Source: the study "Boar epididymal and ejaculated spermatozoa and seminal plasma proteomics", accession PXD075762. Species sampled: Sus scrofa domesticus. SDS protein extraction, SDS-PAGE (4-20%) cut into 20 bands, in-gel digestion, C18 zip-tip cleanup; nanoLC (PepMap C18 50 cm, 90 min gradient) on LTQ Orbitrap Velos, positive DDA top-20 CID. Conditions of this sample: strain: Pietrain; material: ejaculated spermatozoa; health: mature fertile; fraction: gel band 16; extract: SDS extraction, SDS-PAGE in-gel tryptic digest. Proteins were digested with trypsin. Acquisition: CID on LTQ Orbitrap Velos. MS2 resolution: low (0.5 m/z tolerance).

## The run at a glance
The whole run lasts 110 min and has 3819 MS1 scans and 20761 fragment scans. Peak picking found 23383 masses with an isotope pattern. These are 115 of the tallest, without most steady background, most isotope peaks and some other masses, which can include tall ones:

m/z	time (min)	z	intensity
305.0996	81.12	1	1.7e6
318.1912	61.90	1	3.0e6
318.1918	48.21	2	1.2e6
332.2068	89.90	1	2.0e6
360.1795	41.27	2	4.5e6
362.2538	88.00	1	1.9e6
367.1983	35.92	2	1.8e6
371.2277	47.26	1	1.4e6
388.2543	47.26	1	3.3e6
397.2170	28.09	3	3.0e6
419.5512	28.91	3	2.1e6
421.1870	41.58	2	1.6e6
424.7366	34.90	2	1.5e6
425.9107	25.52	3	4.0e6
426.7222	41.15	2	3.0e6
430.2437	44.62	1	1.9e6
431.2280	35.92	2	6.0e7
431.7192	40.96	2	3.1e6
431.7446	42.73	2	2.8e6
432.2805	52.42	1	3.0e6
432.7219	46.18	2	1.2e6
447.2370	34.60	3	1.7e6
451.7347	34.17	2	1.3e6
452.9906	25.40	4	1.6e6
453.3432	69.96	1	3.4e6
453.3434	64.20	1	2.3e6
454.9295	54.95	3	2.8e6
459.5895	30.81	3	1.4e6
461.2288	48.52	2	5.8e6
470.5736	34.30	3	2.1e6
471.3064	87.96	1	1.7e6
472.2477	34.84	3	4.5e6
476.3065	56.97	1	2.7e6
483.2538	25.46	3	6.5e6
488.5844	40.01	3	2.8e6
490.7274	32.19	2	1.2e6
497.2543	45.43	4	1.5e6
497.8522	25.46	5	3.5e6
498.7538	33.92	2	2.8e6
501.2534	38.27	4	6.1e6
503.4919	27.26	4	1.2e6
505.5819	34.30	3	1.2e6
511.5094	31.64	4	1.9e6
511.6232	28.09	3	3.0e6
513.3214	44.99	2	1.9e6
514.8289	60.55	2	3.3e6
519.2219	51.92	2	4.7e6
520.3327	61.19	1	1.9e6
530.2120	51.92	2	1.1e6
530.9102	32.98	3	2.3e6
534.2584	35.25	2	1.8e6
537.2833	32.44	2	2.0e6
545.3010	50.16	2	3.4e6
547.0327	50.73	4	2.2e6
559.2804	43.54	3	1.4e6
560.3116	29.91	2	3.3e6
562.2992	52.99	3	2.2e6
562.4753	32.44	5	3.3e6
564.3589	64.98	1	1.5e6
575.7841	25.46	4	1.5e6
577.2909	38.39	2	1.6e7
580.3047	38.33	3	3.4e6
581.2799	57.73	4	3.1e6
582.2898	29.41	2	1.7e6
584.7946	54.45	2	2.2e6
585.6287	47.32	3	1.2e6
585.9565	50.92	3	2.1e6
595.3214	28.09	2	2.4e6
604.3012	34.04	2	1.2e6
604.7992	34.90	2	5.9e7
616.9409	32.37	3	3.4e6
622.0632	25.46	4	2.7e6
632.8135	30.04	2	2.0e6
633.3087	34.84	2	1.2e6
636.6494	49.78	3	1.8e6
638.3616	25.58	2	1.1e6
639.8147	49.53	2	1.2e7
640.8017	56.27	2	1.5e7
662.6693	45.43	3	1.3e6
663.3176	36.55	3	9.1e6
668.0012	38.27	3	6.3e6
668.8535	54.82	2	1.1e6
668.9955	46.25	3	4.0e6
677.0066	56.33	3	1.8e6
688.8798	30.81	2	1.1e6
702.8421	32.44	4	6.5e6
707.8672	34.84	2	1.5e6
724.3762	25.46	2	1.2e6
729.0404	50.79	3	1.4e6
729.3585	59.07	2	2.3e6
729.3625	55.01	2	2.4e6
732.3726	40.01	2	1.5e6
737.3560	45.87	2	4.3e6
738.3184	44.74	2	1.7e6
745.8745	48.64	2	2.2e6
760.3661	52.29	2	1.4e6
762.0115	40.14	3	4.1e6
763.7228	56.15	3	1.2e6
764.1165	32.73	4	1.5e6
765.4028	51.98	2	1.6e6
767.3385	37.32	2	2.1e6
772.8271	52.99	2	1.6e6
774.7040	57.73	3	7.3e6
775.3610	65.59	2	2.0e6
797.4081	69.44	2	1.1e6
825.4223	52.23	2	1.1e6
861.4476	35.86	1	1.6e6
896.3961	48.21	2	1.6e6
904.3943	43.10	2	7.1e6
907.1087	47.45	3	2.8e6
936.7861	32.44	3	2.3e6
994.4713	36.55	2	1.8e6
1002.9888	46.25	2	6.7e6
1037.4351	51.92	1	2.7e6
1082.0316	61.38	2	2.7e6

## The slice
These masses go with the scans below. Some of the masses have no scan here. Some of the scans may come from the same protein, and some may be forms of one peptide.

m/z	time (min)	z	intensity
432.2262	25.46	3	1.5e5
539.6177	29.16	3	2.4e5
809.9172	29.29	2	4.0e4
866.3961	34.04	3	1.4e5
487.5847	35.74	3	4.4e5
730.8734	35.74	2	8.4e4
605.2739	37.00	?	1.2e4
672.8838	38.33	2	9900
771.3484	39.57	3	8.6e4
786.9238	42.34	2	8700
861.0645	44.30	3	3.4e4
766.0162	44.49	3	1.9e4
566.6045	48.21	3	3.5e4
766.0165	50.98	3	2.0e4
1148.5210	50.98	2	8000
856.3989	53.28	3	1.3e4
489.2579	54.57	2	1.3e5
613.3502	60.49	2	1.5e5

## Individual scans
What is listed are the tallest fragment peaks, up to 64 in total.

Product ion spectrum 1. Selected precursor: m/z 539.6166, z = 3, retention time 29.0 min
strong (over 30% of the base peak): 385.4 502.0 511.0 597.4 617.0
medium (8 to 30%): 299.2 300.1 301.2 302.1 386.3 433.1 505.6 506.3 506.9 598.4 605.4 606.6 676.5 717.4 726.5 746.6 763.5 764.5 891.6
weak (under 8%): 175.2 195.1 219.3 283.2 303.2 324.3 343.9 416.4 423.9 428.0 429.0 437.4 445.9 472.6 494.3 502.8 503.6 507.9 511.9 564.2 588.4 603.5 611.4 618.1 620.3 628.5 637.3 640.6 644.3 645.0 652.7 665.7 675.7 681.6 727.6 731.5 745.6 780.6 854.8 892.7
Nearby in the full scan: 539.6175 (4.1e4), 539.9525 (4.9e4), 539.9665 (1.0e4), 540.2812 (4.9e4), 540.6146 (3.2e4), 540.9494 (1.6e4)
Peak labels:
y3+ 385.4
y5+ 597.4
b11++ 617.0
b9++ 511.0
b9-H2O++ 502.0
b5+ 605.4
b7+ 763.5
y6+ 726.5
b8+ 891.6
y5+ isotope 598.4
y9++ 506.9
b7+ isotope 764.5
b6+ 676.5
y5++ 299.2
y3+ isotope 386.3
b5+ isotope 606.6
y1+ 175.2
y6+ isotope 727.6
b8+ isotope 892.7
Candidates:
1) RYLGDASKEPDPLR (prob. 0.99)
Source protein: NADH dehydrogenase [ubiquinone] 1 beta subcomplex subunit 7 (NDUFB7, F1SCH1)

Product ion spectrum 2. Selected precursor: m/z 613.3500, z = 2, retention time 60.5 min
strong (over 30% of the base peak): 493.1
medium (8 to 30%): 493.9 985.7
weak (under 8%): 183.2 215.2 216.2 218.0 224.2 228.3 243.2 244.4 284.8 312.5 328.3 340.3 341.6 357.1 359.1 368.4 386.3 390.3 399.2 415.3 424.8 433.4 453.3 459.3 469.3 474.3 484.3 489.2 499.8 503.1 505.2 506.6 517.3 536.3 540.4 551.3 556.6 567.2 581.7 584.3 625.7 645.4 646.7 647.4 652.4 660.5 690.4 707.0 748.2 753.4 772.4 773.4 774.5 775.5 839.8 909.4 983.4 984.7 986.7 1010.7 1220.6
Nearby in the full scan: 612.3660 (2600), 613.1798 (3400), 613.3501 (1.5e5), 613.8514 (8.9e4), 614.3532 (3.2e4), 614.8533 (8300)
Peak labels:
b2+ 243.2
a2+ 215.2
b4+ 453.3
y7+ 773.4
y6+ 645.4
b6+ 652.4
Candidates:
1) LEPLQAWAVAK (prob. 0.90)
Source protein: Uncharacterized protein (A0A4X1TU32)

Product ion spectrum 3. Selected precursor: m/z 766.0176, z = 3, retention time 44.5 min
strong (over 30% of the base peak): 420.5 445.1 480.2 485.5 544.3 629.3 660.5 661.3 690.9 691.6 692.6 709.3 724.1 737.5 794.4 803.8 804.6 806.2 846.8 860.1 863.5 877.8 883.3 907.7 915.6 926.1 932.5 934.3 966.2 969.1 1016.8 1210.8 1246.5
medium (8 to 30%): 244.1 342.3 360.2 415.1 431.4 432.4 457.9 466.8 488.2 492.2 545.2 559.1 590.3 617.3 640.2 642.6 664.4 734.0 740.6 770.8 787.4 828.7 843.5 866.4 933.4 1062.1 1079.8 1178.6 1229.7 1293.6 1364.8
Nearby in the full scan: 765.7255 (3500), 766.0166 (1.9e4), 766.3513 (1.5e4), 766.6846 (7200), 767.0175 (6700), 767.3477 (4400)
Peak labels:
y4+ 544.3
y7+ 932.5
b6+ 660.5
b14++ 803.8
y5+ 691.6
y6+ 804.6
y16++ 969.1
y14++ 883.3
y3+ or b4+ 431.4
y7+ isotope 933.4
b11+ 1293.6
b12+ 1364.8
b3+ 360.2
b10+ 1178.6
y7++ 466.8
b3-H2O+ 342.3
y4+ isotope 545.2
y6-NH3+ 787.4
Candidates:
1) EMVATQQEM[+15.9949]NDAQLM[+15.9949]LQQR (prob. 0.98)
Source protein: NADH dehydrogenase [ubiquinone] 1 beta subcomplex subunit 7 (NDUFB7, F1SCH1)

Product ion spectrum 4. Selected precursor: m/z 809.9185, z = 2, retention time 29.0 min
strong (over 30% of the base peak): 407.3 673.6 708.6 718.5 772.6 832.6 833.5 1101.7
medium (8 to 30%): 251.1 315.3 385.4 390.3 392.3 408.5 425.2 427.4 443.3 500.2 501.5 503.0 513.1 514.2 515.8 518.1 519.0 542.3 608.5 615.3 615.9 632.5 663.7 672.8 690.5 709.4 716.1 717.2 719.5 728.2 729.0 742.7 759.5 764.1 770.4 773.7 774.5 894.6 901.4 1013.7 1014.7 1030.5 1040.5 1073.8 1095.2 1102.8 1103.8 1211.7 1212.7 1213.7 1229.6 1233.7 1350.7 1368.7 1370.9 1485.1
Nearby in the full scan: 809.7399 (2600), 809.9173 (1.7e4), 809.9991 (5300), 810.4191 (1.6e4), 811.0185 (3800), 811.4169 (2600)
Peak labels:
b14++ 772.6
b7+ 832.6
b13++ 708.6
b6+ 718.5
b7+ isotope 833.5
b10+ 1101.7
b3+ 407.3
y9+ 901.4
b11+ 1229.6
y12+ 1212.7
y12+ isotope 1213.7
b6+ isotope 719.5
a6+ or y7+ 690.5
y13+ 1368.7
b10+ isotope 1102.8
b9-NH3+ 1013.7
y13-H2O+ 1350.7
y8-NH3+ 770.4
b11-H2O+ 1211.7
b3+ isotope 408.5
b3-NH3+ or y4+ 390.3
Candidates:
1) HLRPTLNPTAQDAQG (prob. 0.99)
Source protein: Uncharacterized protein (A0A4X1TU32)

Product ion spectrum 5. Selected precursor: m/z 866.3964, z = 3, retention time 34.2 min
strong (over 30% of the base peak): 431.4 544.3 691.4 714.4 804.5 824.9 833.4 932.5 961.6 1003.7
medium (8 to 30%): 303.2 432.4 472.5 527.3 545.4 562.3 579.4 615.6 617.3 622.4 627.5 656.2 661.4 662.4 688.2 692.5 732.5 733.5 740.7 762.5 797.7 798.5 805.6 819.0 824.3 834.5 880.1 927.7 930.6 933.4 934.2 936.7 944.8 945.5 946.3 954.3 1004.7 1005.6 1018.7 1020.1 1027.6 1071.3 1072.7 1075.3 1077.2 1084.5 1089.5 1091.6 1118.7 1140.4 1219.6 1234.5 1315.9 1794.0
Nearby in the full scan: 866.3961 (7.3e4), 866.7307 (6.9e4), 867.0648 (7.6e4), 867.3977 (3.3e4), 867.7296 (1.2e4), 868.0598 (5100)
Against scan 3, this peptide measures about 301.14 Da heavier. Recurring here: scan 3's y4+, y5+, y6+ and y7+. Moved by the same mass, divided by the ion's charge: scan 3's b14++ to 954.3 (b16++ here).
Peak labels:
y6+ 804.5
y5+ 691.4
y4+ 544.3
b14++ 833.4
y8+ 1003.7
y3+ 431.4
y7+ 932.5
y2+ 303.2
y6+ isotope 805.6
y4+ isotope 545.4
y5+ isotope 692.5
y7+ isotope 933.4
y8+ isotope 1004.7
y10++ or a5+ 617.3
b16++ 954.3
b12++ 740.7
b17++ 1027.6
y9+ 1118.7
y3+ isotope 432.4
b18++ 1084.5
y4-NH3+ 527.3
b8+ 945.5
Candidates:
1) EREMVATQQEM[+31.9898]NDAQLM[+15.9949]LQQR (prob. 0.75)
2) EREM[+31.9898]VATQQEMNDAQLM[+15.9949]LQQR (prob. 0.05)
Source protein: NADH dehydrogenase [ubiquinone] 1 beta subcomplex subunit 7 (NDUFB7, F1SCH1), if the peptide is right

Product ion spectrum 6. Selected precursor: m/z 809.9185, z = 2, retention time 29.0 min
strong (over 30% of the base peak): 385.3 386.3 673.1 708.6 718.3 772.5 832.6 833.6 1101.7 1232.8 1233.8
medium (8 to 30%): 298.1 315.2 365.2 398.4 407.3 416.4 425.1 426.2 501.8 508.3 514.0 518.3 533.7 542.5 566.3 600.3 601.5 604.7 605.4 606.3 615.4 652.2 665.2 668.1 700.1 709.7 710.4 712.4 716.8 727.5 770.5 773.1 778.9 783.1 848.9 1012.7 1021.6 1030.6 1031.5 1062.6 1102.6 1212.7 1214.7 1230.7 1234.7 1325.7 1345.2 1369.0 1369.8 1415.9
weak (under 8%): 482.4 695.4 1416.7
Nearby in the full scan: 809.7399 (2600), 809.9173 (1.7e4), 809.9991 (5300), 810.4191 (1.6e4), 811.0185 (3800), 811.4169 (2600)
The same precursor as scan 4 and at about the same time. Recurring here: scan 4's b3+, b7+, b10+, b13++, b14++ and y12+.
Peak labels:
b7+ 832.6
b14++ 772.5
b13++ 708.6
b7+ isotope 833.6
b10+ 1101.7
b12++ 673.1
b10+ isotope 1102.6
b9-H2O+ 1012.7
b5+ 605.4
y12+ 1212.7
y5+ 518.3
b3+ 407.3
b13+ 1415.9
b11++ 615.4
b9+ 1030.6
Candidates:
1) HLRPTLNPTAQDAQG (prob. 0.99)
Source protein: Uncharacterized protein (A0A4X1TU32)

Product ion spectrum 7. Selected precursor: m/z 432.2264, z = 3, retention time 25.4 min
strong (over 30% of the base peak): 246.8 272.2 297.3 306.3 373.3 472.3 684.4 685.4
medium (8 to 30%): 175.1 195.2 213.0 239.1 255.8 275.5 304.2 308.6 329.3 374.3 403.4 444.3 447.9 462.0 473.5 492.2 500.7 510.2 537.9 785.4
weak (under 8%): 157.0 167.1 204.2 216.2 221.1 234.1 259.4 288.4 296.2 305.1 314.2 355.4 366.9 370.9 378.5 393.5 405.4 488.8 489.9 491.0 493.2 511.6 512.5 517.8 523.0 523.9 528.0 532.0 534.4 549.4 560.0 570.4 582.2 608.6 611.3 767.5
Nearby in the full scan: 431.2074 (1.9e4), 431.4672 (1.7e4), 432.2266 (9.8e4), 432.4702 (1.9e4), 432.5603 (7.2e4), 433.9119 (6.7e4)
Peak labels:
b6+ 684.4
y3+ 373.3
y5++ 306.3
y5-H2O++ 297.3
b4+ 472.3
b6+ isotope 685.4
y2+ 272.2
y4+ 510.2
y4++ 255.8
y1+ 175.1
b2+ 304.2
b7+ 785.4
y3+ isotope 374.3
b4+ isotope 473.5
y7-H2O++ 403.4
y7+++ 275.5
b8++ 462.0
y4-H2O+ 492.2
y8++ 447.9
y5+ 611.3
Candidates:
1) RFPAPDTHTPR (prob. 0.99)
Source protein: Uncharacterized protein (A0A4X1TU32)

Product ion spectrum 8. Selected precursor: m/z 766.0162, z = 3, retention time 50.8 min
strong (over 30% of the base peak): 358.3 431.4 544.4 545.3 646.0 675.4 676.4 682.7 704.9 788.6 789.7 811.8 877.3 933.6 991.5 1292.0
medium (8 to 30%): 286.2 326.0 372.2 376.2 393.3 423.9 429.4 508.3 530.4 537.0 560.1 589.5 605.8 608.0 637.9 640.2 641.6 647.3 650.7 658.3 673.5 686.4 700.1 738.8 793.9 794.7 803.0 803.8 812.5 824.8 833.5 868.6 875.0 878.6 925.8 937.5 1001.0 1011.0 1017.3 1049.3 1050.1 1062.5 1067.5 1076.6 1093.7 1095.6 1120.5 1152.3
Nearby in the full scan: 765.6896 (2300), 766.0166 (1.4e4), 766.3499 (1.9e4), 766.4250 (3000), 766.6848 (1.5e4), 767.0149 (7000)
Peak labels:
b14++ 811.8
y4+ 544.4
y5+ 675.4
b16++ or b8+ 933.6
y6+ 788.6
b3-H2O+ 358.3
y3+ 431.4
b15++ 877.3
y6+ isotope 789.7
y11++ 682.7
y15++ 925.8
b5-H2O+ 530.4
y2-NH3+ 286.2
b6-H2O+ or y5-NH3+ 658.3
y14++ 875.0
b9-H2O+ 1062.5
b3+ 376.2
Candidates:
1) EM[+15.9949]VATQQEM[+15.9949]NDAQLMLQQR (prob. 0.99)
Source protein: NADH dehydrogenase [ubiquinone] 1 beta subcomplex subunit 7 (NDUFB7, F1SCH1)

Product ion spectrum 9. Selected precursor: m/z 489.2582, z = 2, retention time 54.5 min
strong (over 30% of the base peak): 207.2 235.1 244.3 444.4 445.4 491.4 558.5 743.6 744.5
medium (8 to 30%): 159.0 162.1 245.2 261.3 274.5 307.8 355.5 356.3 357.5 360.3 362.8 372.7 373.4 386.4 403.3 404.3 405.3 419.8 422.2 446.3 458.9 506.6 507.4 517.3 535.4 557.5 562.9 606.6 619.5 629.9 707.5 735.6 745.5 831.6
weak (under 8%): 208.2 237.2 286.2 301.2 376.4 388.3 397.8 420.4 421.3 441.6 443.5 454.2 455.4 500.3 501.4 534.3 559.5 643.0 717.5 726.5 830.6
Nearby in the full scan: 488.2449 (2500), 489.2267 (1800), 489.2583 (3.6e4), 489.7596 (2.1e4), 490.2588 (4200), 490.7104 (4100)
Peak labels:
y4+ 444.4
b2+ 235.1
y2+ 244.3
a2+ 207.2
y6+ 743.6
b3-H2O+ 403.3
y5+ 557.5
y3+ 373.4
W immonium 159.0
b7+ 831.6
b3+ 421.3
b4+ 534.3
y7+ 830.6
y6-NH3+ 726.5
Candidates:
1) FSWLAEPK (prob. 0.99)
Source protein: Uncharacterized protein (A0A4X1TU32)

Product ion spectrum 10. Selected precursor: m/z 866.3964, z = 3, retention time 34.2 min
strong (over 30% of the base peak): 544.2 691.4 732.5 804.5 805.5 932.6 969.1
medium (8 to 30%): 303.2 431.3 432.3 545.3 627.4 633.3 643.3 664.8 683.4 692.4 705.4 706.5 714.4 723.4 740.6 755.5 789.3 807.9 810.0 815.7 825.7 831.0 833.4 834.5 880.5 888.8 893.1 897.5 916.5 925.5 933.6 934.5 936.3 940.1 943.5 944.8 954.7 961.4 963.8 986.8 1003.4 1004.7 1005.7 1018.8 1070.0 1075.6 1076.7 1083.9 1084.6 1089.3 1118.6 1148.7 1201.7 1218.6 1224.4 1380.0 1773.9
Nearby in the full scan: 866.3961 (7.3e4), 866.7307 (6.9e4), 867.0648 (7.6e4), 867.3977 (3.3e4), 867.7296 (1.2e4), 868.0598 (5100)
Compared with scan 3, this peptide measures about 301.14 Da heavier. The peaks in common include that scan's y4+, y5+, y6+ and y7+.
Peak labels:
y6+ 804.5
y4+ 544.2
y5+ 691.4
y7+ 932.6
y6+ isotope 805.5
y5+ isotope 692.4
y3+ 431.3
y8+ 1003.4
y7+ isotope 933.6
y9+ 1118.6
y2+ 303.2
b14++ 833.4
b15++ 897.5
y16++ 961.4
b18++ 1083.9
y15-H2O++ 916.5
b12++ 740.6
y15++ 925.5
y4+ isotope 545.3
b11++ 683.4
Candidates:
1) EREM[+31.9898]VATQQEMNDAQLM[+15.9949]LQQR (prob. 0.60)
2) EREMVATQQEM[+31.9898]NDAQLM[+15.9949]LQQR (prob. 0.20)
Source protein: NADH dehydrogenase [ubiquinone] 1 beta subcomplex subunit 7 (NDUFB7, F1SCH1), if the peptide is right

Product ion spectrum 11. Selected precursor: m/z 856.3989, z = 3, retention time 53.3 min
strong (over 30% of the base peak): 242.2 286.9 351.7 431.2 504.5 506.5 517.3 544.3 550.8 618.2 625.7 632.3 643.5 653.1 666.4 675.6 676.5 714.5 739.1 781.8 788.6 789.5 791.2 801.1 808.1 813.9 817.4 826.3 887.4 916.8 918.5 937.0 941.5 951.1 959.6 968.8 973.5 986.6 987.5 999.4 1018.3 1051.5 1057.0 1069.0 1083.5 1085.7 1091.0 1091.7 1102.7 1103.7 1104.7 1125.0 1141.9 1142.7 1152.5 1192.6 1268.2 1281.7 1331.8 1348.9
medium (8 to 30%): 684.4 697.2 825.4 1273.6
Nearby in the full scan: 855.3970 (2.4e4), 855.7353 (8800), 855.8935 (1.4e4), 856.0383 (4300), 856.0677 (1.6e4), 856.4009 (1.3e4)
Peak labels:
y6+ 788.6
y3+ 431.2
b11++ or y5+ 675.6
b7+ 817.4
y4+ 544.3
y8+ 987.5
y9+ 1102.7
b14++ 825.4
Candidates:
1) EREMVATQQEM[+15.9949]NDAQLMLQQR selected as M+2 (prob. 0.55)
2) EREM[+15.9949]VATQQEMNDAQLMLQQR selected as M+2 (prob. 0.35)
Source protein: NADH dehydrogenase [ubiquinone] 1 beta subcomplex subunit 7 (NDUFB7, F1SCH1)

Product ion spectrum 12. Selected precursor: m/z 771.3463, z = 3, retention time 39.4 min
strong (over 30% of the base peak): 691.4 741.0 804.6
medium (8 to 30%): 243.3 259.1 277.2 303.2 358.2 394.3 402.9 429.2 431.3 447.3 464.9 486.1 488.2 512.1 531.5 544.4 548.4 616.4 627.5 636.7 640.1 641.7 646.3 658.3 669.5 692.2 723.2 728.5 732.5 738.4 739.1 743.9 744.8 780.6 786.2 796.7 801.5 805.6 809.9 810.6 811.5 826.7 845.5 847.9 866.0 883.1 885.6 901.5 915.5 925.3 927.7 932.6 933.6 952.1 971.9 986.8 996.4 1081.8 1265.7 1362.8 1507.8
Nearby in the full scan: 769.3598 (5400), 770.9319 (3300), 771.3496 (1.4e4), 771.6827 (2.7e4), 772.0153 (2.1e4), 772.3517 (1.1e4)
Peak labels: -
Candidates: none found

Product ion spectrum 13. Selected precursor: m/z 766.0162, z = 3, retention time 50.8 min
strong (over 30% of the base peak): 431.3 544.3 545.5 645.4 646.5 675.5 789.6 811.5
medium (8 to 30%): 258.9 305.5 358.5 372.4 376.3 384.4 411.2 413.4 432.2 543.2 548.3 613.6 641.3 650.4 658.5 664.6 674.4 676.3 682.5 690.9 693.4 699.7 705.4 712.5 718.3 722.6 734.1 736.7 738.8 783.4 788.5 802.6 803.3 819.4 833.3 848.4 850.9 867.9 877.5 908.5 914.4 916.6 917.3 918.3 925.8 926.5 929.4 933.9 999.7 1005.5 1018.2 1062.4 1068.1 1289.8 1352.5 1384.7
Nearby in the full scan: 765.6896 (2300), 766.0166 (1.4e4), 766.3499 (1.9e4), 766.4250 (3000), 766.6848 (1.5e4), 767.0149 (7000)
Same precursor as scan 8 and at about the same time. Shared peaks include scan 8's b3+, y3+, y4+, y5+, y6+, y11++ and y15++.
Peak labels:
y4+ 544.3
y3+ 431.3
y5+ 675.5
y4+ isotope 545.5
y11++ 682.5
b14-H2O++ or y13-NH3++ 802.6
b5+ 548.3
b3+ 376.3
y7+ 916.6
y6+ 788.5
b12++ 690.9
y15++ 925.8
b15-H2O++ 867.9
y3+ isotope 432.2
Candidates:
1) EM[+15.9949]VATQQEM[+15.9949]NDAQLMLQQR (prob. 0.99)
Source protein: NADH dehydrogenase [ubiquinone] 1 beta subcomplex subunit 7 (NDUFB7, F1SCH1)

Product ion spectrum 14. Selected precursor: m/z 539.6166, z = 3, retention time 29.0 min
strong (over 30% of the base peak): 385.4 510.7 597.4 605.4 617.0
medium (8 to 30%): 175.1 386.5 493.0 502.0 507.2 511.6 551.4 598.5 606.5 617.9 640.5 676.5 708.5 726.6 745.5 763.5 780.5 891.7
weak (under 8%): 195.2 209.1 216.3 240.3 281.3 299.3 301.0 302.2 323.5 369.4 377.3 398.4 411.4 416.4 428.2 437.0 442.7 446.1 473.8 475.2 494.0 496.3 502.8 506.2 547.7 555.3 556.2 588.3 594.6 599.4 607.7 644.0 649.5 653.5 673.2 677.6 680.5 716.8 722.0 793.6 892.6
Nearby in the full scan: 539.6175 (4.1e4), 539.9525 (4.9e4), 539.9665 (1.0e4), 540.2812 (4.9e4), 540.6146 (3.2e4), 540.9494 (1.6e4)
The same precursor as scan 1 and at about the same time. Shared peaks include that scan's b9++, b11++, y1+, y3+, y5+, y5++, y6+ and y9++.
Peak labels:
y3+ 385.4
y5+ 597.4
b11++ 617.0
b9++ 510.7
b5+ 605.4
b7+ 763.5
b9-H2O++ 502.0
y3+ isotope 386.5
y9++ 507.2
y5+ isotope 598.5
y6+ 726.6
y6-H2O+ 708.5
b5+ isotope 606.5
b6+ 676.5
y1+ 175.1
y12-H2O++ 640.5
b8+ 891.7
b7-H2O+ 745.5
y5++ 299.3
b6+ isotope 677.6
b8+ isotope 892.6
b2-H2O+ 302.2
y12++ 649.5
Candidates:
1) RYLGDASKEPDPLR (prob. 0.99)
Source protein: NADH dehydrogenase [ubiquinone] 1 beta subcomplex subunit 7 (NDUFB7, F1SCH1)

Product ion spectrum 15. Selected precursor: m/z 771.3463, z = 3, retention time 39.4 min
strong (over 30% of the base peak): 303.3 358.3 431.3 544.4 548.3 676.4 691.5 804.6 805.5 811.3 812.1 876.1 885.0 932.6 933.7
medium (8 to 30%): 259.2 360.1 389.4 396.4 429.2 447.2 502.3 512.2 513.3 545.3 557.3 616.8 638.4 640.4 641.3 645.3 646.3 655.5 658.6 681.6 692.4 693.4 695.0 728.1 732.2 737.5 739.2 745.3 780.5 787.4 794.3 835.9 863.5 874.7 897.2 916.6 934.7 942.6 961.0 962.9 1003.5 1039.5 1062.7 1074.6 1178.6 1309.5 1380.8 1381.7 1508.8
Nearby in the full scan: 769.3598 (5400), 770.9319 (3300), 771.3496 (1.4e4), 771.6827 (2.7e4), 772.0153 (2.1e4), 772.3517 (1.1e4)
Compared with scan 3, the neutral mass is about 15.99 Da heavier. Recurring here: that scan's y4+, y5+, y6+ and y7+. Moved by the same mass: scan 3's b11+ to 1309.5.
Peak labels:
y5+ 691.5
y7+ 932.6
y6+ 804.6
y4+ 544.4
y3+ 431.3
y13++ or b14++ 811.3
y6+ isotope 805.5
y7+ isotope 933.7
b15++ 885.0
y2+ 303.3
b15-H2O++ 876.1
y4+ isotope 545.3
y16++ 961.0
b11++ 655.5
y15-H2O++ 916.6
y8+ 1003.5
y8++ 502.3
b13+ 1508.8
b11+ 1309.5
y10++ 616.8
Candidates:
1) EM[+31.9898]VATQQEMNDAQLM[+15.9949]LQQR (prob. 0.50)
2) EMVATQQEM[+31.9898]NDAQLM[+15.9949]LQQR (prob. 0.30)
Source protein: NADH dehydrogenase [ubiquinone] 1 beta subcomplex subunit 7 (NDUFB7, F1SCH1), if the peptide is right

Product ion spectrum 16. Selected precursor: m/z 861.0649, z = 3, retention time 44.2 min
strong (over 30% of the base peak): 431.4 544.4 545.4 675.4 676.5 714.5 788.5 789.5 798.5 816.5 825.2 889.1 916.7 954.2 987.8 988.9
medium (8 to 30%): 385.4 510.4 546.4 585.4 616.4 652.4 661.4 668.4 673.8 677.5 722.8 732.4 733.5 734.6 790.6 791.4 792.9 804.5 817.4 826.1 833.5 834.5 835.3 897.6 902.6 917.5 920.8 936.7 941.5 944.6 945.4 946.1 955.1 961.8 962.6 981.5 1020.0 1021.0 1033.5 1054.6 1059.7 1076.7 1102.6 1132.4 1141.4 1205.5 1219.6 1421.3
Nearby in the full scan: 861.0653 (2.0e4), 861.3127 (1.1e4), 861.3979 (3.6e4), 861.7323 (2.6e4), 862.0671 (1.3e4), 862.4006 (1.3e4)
Relative to scan 8, the neutral mass is about 285.15 Da heavier. Recurring here: scan 8's y3+, y4+, y5+ and y6+. Moved by the same mass, divided by the ion's charge: that scan's b3+ to 661.4 (b5+ here), b14++ to 954.2 (b16++ here).
Peak labels:
y4+ 544.4
y5+ 675.4
y6+ 788.5
y3+ 431.4
y8+ 987.8
y5+ isotope 676.5
y4+ isotope 545.4
b7-NH3+ 816.5
b16++ 954.2
y7+ 916.7
y8+ isotope 988.9
b6-H2O+ 714.5
b15++ 897.6
b8-NH3+ 944.6
b6+ 732.4
y9+ 1102.6
b7+ or b14++ 833.5
b7-NH3+ isotope 817.4
b5+ 661.4
Candidates:
1) EREM[+15.9949]VATQQEM[+15.9949]NDAQLMLQQR (prob. 0.98)
Source protein: NADH dehydrogenase [ubiquinone] 1 beta subcomplex subunit 7 (NDUFB7, F1SCH1)

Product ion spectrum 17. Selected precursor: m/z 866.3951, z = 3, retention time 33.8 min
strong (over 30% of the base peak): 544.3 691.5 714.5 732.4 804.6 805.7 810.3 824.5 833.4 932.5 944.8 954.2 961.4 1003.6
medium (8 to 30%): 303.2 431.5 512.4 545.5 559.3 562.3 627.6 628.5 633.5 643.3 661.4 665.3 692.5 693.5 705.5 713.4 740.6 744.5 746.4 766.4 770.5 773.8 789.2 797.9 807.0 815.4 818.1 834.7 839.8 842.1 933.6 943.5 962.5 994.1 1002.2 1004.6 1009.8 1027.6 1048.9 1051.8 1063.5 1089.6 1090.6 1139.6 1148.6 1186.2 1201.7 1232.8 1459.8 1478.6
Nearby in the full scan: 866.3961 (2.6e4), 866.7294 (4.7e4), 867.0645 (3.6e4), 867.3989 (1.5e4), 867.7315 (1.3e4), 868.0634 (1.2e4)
Peak labels: -
Candidates: unknown

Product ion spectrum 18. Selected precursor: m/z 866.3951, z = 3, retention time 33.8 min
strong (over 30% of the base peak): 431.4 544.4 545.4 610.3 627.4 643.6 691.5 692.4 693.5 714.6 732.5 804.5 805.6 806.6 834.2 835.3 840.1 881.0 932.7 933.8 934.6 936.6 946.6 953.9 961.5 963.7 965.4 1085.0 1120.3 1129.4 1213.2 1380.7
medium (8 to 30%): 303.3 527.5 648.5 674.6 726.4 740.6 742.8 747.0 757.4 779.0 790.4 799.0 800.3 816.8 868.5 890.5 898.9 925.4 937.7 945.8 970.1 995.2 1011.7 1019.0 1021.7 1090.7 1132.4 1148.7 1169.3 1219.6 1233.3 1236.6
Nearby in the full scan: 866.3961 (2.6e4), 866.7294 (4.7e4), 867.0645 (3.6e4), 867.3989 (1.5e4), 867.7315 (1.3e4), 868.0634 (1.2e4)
Peak labels:
y4+ 544.4
y5+ 691.5
b16++ 953.9
y6+ 804.5
y3+ 431.4
b5-H2O+ 627.4
y7+ 932.7
y2+ 303.3
b11-H2O++ 674.6
b12++ 740.6
Candidates:
1) EREMVATQQEM[+31.9898]NDAQLM[+15.9949]LQQR (prob. 0.40)
Source protein: NADH dehydrogenase [ubiquinone] 1 beta subcomplex subunit 7 (NDUFB7, F1SCH1), if the peptide is right

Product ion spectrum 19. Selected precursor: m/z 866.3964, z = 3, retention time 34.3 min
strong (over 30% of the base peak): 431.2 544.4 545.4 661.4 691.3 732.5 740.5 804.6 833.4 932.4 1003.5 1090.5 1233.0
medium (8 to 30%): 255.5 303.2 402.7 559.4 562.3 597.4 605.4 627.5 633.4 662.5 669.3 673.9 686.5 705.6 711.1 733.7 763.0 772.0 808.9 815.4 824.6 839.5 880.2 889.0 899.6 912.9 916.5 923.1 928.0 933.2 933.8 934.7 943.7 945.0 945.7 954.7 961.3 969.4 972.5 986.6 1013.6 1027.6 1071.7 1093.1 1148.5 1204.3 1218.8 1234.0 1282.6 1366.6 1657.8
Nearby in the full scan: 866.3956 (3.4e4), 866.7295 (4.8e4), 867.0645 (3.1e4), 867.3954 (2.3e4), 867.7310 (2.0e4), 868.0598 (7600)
Against scan 16, this peptide measures about 15.99 Da heavier. Shared peaks include that scan's b5+, b6+, y3+, y4+ and y7+.
Peak labels:
b11++ 691.3
y4+ 544.4
y3+ 431.2
b6+ 732.5
b7+ 833.4
b5+ 661.4
a5+ 633.4
y16++ or y8-H2O+ 969.4
y7+ 916.5
b17++ 1027.6
b8+ 961.3
y2+ 303.2
b7-H2O+ 815.4
y15++ 933.8
b4+ 562.3
y7-NH3+ 899.6
b5+ isotope 662.5
Candidates:
1) EREM[+15.9949]VATQQEM[+31.9898]NDAQLMLQQR (prob. 0.85)
Source protein: NADH dehydrogenase [ubiquinone] 1 beta subcomplex subunit 7 (NDUFB7, F1SCH1)

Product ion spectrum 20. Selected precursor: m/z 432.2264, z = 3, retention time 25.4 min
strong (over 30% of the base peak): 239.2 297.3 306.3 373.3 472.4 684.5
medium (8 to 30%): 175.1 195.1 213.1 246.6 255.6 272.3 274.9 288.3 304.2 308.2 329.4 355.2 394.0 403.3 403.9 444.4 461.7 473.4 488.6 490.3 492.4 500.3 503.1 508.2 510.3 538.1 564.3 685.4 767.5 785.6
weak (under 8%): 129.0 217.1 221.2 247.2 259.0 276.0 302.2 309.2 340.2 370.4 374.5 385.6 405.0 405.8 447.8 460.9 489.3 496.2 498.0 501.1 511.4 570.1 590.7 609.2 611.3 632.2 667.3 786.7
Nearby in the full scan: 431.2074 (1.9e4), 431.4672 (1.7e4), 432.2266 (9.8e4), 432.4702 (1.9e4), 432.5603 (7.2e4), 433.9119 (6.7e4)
Same precursor as scan 7 and at about the same time. The peaks in common include scan 7's b8++, y1+, y2+, y3+, y4+, y5+, y5++ and y8++.
Peak labels:
b6+ 684.5
y5++ 306.3
y3+ 373.3
b4+ 472.4
y5-H2O++ 297.3
b6+ isotope 685.4
y2+ 272.3
y1+ 175.1
y4+ 510.3
b2+ 304.2
b7+ 785.6
b4+ isotope 473.4
a4+ 444.4
b8++ 461.7
y5+ 611.3
y8++ 447.8
y4+ isotope 511.4
b7+ isotope 786.7
Candidates:
1) RFPAPDTHTPR (prob. 0.99)
Source protein: Uncharacterized protein (A0A4X1TU32)

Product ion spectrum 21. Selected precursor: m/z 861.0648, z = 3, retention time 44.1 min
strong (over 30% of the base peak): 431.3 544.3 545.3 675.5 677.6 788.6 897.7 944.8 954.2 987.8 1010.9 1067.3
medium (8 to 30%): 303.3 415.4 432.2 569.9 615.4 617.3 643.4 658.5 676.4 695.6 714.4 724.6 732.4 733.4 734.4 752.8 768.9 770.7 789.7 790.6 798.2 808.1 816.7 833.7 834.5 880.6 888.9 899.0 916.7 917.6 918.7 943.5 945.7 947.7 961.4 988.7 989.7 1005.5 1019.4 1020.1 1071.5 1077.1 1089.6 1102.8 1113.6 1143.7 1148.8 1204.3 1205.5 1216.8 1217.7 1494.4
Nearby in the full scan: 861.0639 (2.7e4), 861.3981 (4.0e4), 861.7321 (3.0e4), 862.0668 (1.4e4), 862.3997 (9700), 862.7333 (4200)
Same precursor as scan 16 and at about the same time. The peaks in common include scan 16's b15++, b16++, y3+, y4+, y5+, y6+, y8+ and y9+.
Peak labels:
y5+ 675.5
y4+ 544.3
y6+ 788.6
b16++ 954.2
y3+ 431.3
y17++ 1010.9
b15++ 897.7
b18-H2O++ 1067.3
y4+ isotope 545.3
y8+ 987.8
b6+ 732.4
y7+ or y15-H2O++ 916.7
y6+ isotope 789.7
y5+ isotope 676.4
b8+ or y16++ 961.4
b14++ 833.7
b9+ 1089.6
b17++ 1019.4
b9-H2O+ 1071.5
b6-H2O+ 714.4
b20++ 1204.3
y10+ 1216.8
y2+ 303.3
b13++ 798.2
b8-H2O+ 943.5
y9+ 1102.8
y3+ isotope 432.2
y19++ 1148.8
y8+ isotope 988.7
b5-H2O+ 643.4
y5-NH3+ 658.5
b3+ 415.4
Candidates:
1) EREM[+15.9949]VATQQEM[+15.9949]NDAQLMLQQR (prob. 0.99)
Source protein: NADH dehydrogenase [ubiquinone] 1 beta subcomplex subunit 7 (NDUFB7, F1SCH1)

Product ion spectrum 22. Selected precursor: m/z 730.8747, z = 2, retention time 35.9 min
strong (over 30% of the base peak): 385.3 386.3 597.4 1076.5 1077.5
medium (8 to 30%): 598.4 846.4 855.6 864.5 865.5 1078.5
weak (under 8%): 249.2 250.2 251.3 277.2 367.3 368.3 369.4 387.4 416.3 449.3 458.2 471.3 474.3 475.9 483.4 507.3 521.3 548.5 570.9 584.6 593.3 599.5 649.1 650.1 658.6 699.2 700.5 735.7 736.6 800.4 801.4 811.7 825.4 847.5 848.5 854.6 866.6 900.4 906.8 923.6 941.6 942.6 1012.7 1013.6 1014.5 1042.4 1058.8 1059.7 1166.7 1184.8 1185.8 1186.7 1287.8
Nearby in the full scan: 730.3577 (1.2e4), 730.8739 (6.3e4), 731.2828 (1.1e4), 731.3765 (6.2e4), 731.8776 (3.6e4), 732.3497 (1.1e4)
Against scan 1, the neutral mass is about 156.09 Da lighter. Recurring here: that scan's y3+ and y5+. Moved by the same mass: scan 1's b5+ to 449.3 (b4+ here).
Peak labels:
y3+ 385.3
y5+ 597.4
b10+ 1076.5
b8+ 864.5
y5+ isotope 598.4
b8+ isotope 865.5
b8-H2O+ 846.4
y9+ 1012.7
y9+ isotope 1013.6
y8+ 941.6
y7+ 854.6
y3-H2O+ 367.3
a2+ 249.2
y11+ 1184.8
b4+ 449.3
y4-NH3+ 483.4
b2+ 277.2
y11-H2O+ 1166.7
y8-H2O+ 923.6
Candidates:
1) YLGDASKEPDPLR (prob. 0.99)
Source protein: NADH dehydrogenase [ubiquinone] 1 beta subcomplex subunit 7 (NDUFB7, F1SCH1)

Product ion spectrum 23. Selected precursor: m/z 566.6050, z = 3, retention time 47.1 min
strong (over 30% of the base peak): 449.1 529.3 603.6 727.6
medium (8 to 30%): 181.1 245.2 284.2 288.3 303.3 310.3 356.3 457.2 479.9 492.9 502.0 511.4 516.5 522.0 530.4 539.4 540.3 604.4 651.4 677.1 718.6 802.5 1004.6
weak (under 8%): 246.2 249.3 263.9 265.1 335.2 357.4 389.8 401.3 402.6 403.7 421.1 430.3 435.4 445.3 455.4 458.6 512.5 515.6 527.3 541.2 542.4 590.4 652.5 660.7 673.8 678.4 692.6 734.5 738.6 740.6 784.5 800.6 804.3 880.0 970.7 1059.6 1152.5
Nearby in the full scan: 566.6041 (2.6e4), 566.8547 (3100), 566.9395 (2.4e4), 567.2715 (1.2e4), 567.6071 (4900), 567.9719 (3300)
Peak labels:
y10++ 603.6
y4+ 529.3
y7++ 449.1
y12++ 727.6
y11++ 677.1
y12-H2O++ 718.6
y4+ isotope 530.4
b7+ 802.5
y4-H2O+ 511.4
b9-H2O+ 1004.6
b2+ 245.2
y2+ 303.3
b7-H2O+ 784.5
b5+ 590.4
Candidates:
1) M[+15.9949]PTFPPDYGFPERK (prob. 0.99)
Source protein: NADH dehydrogenase [ubiquinone] 1 beta subcomplex subunit 7 (NDUFB7, F1SCH1)

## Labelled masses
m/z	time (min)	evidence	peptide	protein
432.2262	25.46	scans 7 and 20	RFPAPDTHTPR	Uncharacterized protein (A0A4X1TU32)
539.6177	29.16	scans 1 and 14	RYLGDASKEPDPLR	NDUFB7
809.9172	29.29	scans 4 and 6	HLRPTLNPTAQDAQG	Uncharacterized protein (A0A4X1TU32)
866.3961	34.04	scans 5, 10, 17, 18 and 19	EREM[+15.9949]VATQQEM[+31.9898]NDAQLMLQQR	NDUFB7
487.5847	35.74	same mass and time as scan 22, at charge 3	YLGDASKEPDPLR	NDUFB7
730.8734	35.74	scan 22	YLGDASKEPDPLR	NDUFB7
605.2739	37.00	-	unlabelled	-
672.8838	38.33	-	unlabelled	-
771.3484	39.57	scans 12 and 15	EM[+31.9898]VATQQEMNDAQLM[+15.9949]LQQR (uncertain)	NDUFB7, if the peptide is right
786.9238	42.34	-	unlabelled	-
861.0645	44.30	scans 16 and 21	EREM[+15.9949]VATQQEM[+15.9949]NDAQLMLQQR	NDUFB7
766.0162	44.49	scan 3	EMVATQQEM[+15.9949]NDAQLM[+15.9949]LQQR	NDUFB7
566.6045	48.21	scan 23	M[+15.9949]PTFPPDYGFPERK	NDUFB7
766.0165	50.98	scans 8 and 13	EM[+15.9949]VATQQEM[+15.9949]NDAQLMLQQR	NDUFB7
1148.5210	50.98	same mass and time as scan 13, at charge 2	EM[+15.9949]VATQQEM[+15.9949]NDAQLMLQQR	NDUFB7
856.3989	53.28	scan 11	EREMVATQQEM[+15.9949]NDAQLMLQQR selected as M+2 (site uncertain)	NDUFB7
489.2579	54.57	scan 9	FSWLAEPK	Uncharacterized protein (A0A4X1TU32)
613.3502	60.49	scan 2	LEPLQAWAVAK	Uncharacterized protein (A0A4X1TU32)

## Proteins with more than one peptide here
- Scans 1, 3, 8, 11, 13, 14, 16, 19, 21, 22 and 23: 5 peptides of NADH dehydrogenase [ubiquinone] 1 beta subcomplex subunit 7 (NDUFB7, F1SCH1). These scans cover residues 8-56 of its 137 residues. Scans 5, 10, 15 and 18 may belong here too.
- Scans 2, 4, 6, 7, 9 and 20: 4 peptides of Uncharacterized protein (A0A4X1TU32). These scans cover residues 32-50, 113-123 and 135-149 of its 149 residues.